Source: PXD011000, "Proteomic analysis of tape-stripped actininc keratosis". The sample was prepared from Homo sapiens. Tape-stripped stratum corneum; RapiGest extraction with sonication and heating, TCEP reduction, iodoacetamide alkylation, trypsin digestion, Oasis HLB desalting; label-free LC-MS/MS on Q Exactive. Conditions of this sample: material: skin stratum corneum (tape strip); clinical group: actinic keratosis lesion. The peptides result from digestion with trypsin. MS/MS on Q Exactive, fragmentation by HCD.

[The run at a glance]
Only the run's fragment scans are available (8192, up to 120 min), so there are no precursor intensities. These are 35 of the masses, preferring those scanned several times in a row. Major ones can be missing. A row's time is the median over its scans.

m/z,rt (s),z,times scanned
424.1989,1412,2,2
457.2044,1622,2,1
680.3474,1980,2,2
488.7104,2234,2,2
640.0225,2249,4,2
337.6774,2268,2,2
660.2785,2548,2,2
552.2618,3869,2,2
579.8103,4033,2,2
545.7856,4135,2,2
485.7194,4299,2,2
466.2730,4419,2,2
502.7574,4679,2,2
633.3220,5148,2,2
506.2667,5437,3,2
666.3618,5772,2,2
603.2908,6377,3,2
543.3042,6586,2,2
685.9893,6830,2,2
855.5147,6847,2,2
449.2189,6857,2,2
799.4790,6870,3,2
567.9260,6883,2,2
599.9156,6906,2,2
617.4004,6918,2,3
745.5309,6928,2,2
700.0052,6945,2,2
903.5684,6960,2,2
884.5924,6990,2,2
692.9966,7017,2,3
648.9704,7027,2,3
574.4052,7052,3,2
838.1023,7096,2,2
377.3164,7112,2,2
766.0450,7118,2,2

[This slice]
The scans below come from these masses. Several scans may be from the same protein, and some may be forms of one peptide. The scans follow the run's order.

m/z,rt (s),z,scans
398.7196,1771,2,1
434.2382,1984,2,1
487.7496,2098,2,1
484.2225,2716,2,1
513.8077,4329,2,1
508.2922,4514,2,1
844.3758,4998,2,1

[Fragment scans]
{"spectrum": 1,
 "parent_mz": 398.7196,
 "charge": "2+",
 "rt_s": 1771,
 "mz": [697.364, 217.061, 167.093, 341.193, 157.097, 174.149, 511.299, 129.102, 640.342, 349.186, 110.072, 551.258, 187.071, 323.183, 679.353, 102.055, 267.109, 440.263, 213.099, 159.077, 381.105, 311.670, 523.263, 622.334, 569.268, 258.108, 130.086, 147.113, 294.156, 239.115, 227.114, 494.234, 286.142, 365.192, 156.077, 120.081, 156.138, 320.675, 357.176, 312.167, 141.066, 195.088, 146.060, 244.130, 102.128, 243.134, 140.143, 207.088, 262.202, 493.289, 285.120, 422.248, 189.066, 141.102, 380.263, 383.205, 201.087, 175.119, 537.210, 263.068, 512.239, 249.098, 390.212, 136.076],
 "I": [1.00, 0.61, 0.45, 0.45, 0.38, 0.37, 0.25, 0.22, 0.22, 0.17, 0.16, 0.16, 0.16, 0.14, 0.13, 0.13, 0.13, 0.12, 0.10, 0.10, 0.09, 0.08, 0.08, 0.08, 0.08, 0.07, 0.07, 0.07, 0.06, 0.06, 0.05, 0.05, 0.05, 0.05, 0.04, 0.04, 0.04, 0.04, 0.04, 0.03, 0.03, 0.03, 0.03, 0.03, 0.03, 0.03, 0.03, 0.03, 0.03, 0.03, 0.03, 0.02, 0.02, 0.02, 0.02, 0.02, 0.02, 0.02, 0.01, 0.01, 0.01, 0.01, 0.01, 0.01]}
Assignment: VGEAVH[+57.0215]K
How sure: 90%
Could also be: n/a
Annotated peaks:
102.055 imm E
110.072 imm H
129.102 a2
130.086 y1-NH3
147.113 y1
157.097 b2
159.077 int GE-CO
187.071 int GE
201.087 int EA
258.108 int GEA
286.142 b3
294.156 int VH[+57.0215]
311.670 y5-H2O²⁺
320.675 y5²⁺
323.183 y2-H2O
341.193 y2
349.186 y6²⁺
357.176 b4
365.192 int AVH[+57.0215]
422.248 y3-H2O
440.263 y3
493.289 y4-H2O
494.234 int EAVH[+57.0215]
511.299 y4
622.334 y5-H2O
640.342 y5
679.353 y6-H2O
697.364 y6

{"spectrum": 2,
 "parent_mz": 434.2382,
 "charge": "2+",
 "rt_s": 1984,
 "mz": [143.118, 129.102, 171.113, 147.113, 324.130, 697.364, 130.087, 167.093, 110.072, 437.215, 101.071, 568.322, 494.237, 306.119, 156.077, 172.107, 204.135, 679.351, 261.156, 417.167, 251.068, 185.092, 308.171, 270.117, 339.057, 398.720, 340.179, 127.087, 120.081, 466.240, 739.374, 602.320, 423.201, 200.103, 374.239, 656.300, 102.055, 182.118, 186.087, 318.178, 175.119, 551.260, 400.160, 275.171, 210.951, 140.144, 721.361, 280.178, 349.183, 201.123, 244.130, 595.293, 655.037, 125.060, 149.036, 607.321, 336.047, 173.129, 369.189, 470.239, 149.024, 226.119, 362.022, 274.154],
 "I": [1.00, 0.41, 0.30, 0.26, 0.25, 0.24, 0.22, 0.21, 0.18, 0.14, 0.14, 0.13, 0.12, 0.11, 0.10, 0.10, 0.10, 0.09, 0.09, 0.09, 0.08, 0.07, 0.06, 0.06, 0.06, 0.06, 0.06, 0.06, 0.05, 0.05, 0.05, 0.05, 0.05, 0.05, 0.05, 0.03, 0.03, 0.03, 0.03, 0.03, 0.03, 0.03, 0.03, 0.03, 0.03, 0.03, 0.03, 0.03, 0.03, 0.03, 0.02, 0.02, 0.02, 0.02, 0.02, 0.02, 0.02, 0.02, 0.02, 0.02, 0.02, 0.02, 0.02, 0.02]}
Assignment: AVEH[+57.0215]INK
How sure: 75%
Could also be: n/a
Annotated peaks:
102.055 imm E
110.072 imm H
129.102 y1-H2O
130.087 y1-NH3
143.118 a2
147.113 y1
171.113 b2
244.130 y2-NH3
261.156 y2
280.178 int H[+57.0215]I-CO
306.119 int EH[+57.0215]-H2O
308.171 int H[+57.0215]I
324.130 int EH[+57.0215]
340.179 y5-H2O²⁺
349.183 y5²⁺
374.239 y3
398.720 y6²⁺
423.201 int VEH[+57.0215]
437.215 int EH[+57.0215]I
466.240 a4
494.237 b4
551.260 int EH[+57.0215]IN
568.322 y4
607.321 b5
679.351 y5-H2O
697.364 y5
721.361 b6

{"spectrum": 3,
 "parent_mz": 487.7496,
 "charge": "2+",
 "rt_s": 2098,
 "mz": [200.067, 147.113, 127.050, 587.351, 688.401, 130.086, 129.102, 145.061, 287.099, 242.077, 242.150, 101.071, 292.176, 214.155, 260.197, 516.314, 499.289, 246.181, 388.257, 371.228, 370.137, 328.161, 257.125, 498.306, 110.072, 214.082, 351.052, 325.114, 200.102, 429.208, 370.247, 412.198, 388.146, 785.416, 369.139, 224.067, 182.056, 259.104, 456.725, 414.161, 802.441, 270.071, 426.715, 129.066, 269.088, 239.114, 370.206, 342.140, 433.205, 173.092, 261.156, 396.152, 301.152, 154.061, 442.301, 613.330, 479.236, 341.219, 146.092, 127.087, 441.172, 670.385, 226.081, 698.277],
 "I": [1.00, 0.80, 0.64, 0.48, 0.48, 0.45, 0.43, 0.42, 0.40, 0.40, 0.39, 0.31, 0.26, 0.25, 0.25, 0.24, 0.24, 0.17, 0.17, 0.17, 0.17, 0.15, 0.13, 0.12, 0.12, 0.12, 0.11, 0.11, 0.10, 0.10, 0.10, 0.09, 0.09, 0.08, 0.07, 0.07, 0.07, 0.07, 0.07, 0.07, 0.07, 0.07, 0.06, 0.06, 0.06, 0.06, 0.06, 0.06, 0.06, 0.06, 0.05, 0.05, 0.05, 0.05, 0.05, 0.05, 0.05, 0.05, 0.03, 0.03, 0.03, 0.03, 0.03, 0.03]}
Assignment: [+57.0215]-DNTAQQIK
How sure: 70%
Could also be: D[+57.0215]NTAQQIK (15%)
The site of the modification is ambiguous.
Annotated peaks, assuming the first:
101.071 imm Q
129.102 y1-H2O
130.086 y1-NH3
145.061 a1
147.113 y1
173.092 int TA
200.102 int AQ
214.155 int QI-CO
242.150 int QI
257.125 int QQ
259.104 a2
260.197 y2
269.088 b2-H2O
270.071 b2-NH3
287.099 b2
301.152 int TAQ
328.161 int AQQ
370.137 b3-H2O
370.206 int QQI
370.247 y3-H2O
371.228 y3-NH3
388.146 b3
388.257 y3
429.208 int TAQQ
441.172 b4-H2O
479.236 precursor-NH3²⁺
498.306 y4-H2O
499.289 y4-NH3
516.314 y4
587.351 y5
670.385 y6-H2O
688.401 y6
698.277 b6-NH3
785.416 y7-NH3
802.441 y7

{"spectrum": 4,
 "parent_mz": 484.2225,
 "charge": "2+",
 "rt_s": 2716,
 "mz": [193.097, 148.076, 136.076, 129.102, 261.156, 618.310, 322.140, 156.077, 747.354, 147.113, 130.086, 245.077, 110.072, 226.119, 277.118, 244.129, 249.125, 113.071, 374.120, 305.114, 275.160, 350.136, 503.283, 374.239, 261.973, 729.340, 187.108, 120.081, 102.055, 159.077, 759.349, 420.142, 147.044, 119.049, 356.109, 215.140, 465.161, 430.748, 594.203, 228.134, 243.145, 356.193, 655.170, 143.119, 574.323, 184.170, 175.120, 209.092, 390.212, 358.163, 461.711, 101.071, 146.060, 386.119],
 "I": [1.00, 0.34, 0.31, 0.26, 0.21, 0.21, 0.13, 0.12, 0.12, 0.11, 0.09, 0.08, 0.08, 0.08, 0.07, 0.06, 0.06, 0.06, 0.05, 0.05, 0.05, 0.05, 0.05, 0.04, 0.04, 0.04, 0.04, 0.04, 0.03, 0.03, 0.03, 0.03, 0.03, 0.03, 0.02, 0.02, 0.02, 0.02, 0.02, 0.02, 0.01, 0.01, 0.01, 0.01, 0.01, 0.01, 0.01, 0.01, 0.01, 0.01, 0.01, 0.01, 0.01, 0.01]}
Assignment: [+57.0215]-YEDEINK
How sure: 85%
Could also be: n/a
Annotated peaks:
102.055 imm E
129.102 y1-H2O
130.086 y1-NH3
136.076 imm Y
147.113 y1
193.097 a1
228.134 int IN
243.145 y2-H2O
244.129 y2-NH3
245.077 int ED
261.156 y2
322.140 a2
350.136 b2
356.109 int EDE-H2O
358.163 int DEI
374.120 int EDE
374.239 y3
465.161 b3
503.283 y4
594.203 b4
618.310 y5
729.340 y6-H2O
747.354 y6

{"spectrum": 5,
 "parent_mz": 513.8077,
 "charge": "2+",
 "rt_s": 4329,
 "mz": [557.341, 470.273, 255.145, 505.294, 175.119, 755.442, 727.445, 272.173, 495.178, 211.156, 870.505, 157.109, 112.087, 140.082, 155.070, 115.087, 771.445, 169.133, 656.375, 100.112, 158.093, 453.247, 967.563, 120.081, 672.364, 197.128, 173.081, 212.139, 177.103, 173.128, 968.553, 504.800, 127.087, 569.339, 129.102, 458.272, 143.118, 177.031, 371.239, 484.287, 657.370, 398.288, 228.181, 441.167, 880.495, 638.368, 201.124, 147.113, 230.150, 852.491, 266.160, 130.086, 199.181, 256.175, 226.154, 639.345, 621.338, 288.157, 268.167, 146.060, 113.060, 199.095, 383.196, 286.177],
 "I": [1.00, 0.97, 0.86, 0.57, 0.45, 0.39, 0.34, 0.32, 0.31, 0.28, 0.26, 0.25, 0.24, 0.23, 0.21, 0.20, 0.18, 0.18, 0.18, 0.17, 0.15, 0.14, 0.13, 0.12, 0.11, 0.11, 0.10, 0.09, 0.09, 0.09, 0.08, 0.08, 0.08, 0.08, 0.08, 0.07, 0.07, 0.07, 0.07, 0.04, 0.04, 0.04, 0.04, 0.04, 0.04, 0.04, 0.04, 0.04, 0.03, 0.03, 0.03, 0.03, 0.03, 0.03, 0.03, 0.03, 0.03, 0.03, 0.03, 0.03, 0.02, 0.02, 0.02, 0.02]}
Assignment: RVVDVSVPR
How sure: 99%
Could also be: n/a
Annotated peaks:
112.087 imm R-NH3
157.109 y1-H2O
158.093 y1-NH3
169.133 int VP-CO
175.119 y1
197.128 int VP
228.181 a2
255.145 y2-NH3
256.175 b2
268.167 int VSV-H2O
272.173 y2
286.177 int VSV
371.239 y3
453.247 b4-NH3
458.272 y4
470.273 b4
504.800 precursor-H2O²⁺
505.294 precursor-NH3²⁺
557.341 y5
569.339 b5
638.368 b6-H2O
639.345 b6-NH3
656.375 b6
672.364 y6
727.445 a7
755.442 b7
771.445 y7
852.491 b8
870.505 y8

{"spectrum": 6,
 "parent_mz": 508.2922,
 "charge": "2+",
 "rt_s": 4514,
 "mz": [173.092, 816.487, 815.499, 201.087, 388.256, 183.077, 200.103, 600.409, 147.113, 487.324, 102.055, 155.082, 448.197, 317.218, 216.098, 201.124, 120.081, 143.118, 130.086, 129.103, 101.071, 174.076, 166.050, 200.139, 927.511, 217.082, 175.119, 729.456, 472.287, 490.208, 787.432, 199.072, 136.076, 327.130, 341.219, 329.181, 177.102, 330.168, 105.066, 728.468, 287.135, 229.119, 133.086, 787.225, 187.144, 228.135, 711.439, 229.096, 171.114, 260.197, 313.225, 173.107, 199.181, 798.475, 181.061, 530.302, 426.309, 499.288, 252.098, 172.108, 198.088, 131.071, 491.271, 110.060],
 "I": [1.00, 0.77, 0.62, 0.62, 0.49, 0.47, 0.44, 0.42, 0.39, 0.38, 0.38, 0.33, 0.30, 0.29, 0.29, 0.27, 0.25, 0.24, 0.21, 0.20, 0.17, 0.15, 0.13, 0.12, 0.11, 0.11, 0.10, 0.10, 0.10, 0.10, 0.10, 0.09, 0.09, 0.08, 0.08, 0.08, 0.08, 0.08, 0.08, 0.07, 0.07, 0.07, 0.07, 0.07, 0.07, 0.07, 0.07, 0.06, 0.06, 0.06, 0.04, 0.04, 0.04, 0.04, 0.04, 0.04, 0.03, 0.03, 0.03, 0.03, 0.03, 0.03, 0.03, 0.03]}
Assignment: AQSQ[+0.9840]LVAGIK
How sure: 98%
Could also be: n/a
Annotated peaks:
101.071 imm Q
129.103 y1-H2O
130.086 y1-NH3
147.113 y1
172.108 a2
183.077 b2-NH3
200.103 b2
228.135 int VAG
260.197 y2
287.135 b3
317.218 y3
330.168 int SQ[+0.9840]L
341.219 int LVAG
388.256 y4
487.324 y5
499.288 precursor-H2O²⁺
600.409 y6
729.456 y7
798.475 y8-H2O
816.487 y8
927.511 y9-NH3

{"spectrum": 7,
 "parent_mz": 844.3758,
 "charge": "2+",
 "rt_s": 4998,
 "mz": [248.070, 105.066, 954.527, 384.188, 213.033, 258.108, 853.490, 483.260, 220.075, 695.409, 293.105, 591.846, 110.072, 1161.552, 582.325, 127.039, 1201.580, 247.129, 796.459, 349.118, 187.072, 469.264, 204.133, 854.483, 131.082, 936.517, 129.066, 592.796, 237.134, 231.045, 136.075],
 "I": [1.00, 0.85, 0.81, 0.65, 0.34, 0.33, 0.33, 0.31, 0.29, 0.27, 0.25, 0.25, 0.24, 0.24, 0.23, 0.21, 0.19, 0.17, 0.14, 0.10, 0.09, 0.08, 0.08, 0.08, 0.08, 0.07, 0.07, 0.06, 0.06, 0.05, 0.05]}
Assignment: not identified

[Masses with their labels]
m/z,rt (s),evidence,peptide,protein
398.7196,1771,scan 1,VGEAVH[+57.0215]K,SERPINA12
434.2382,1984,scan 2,AVEH[+57.0215]INK (uncertain),"ENO1, if the peptide is right"
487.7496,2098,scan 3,[+57.0215]-DNTAQQIK (site uncertain),SERPINB3
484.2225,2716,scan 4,[+57.0215]-YEDEINK,KRT2 (or a close relative)
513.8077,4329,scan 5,RVVDVSVPR,SERPINA12
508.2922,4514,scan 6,AQSQ[+0.9840]LVAGIK,CST6
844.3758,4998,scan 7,unknown,-

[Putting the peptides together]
- Scans 1 and 5: 2 peptides of Serpin A12 (SERPINA12, Q8IW75). These scans cover residues 302-310 and 349-355 of its 414 residues.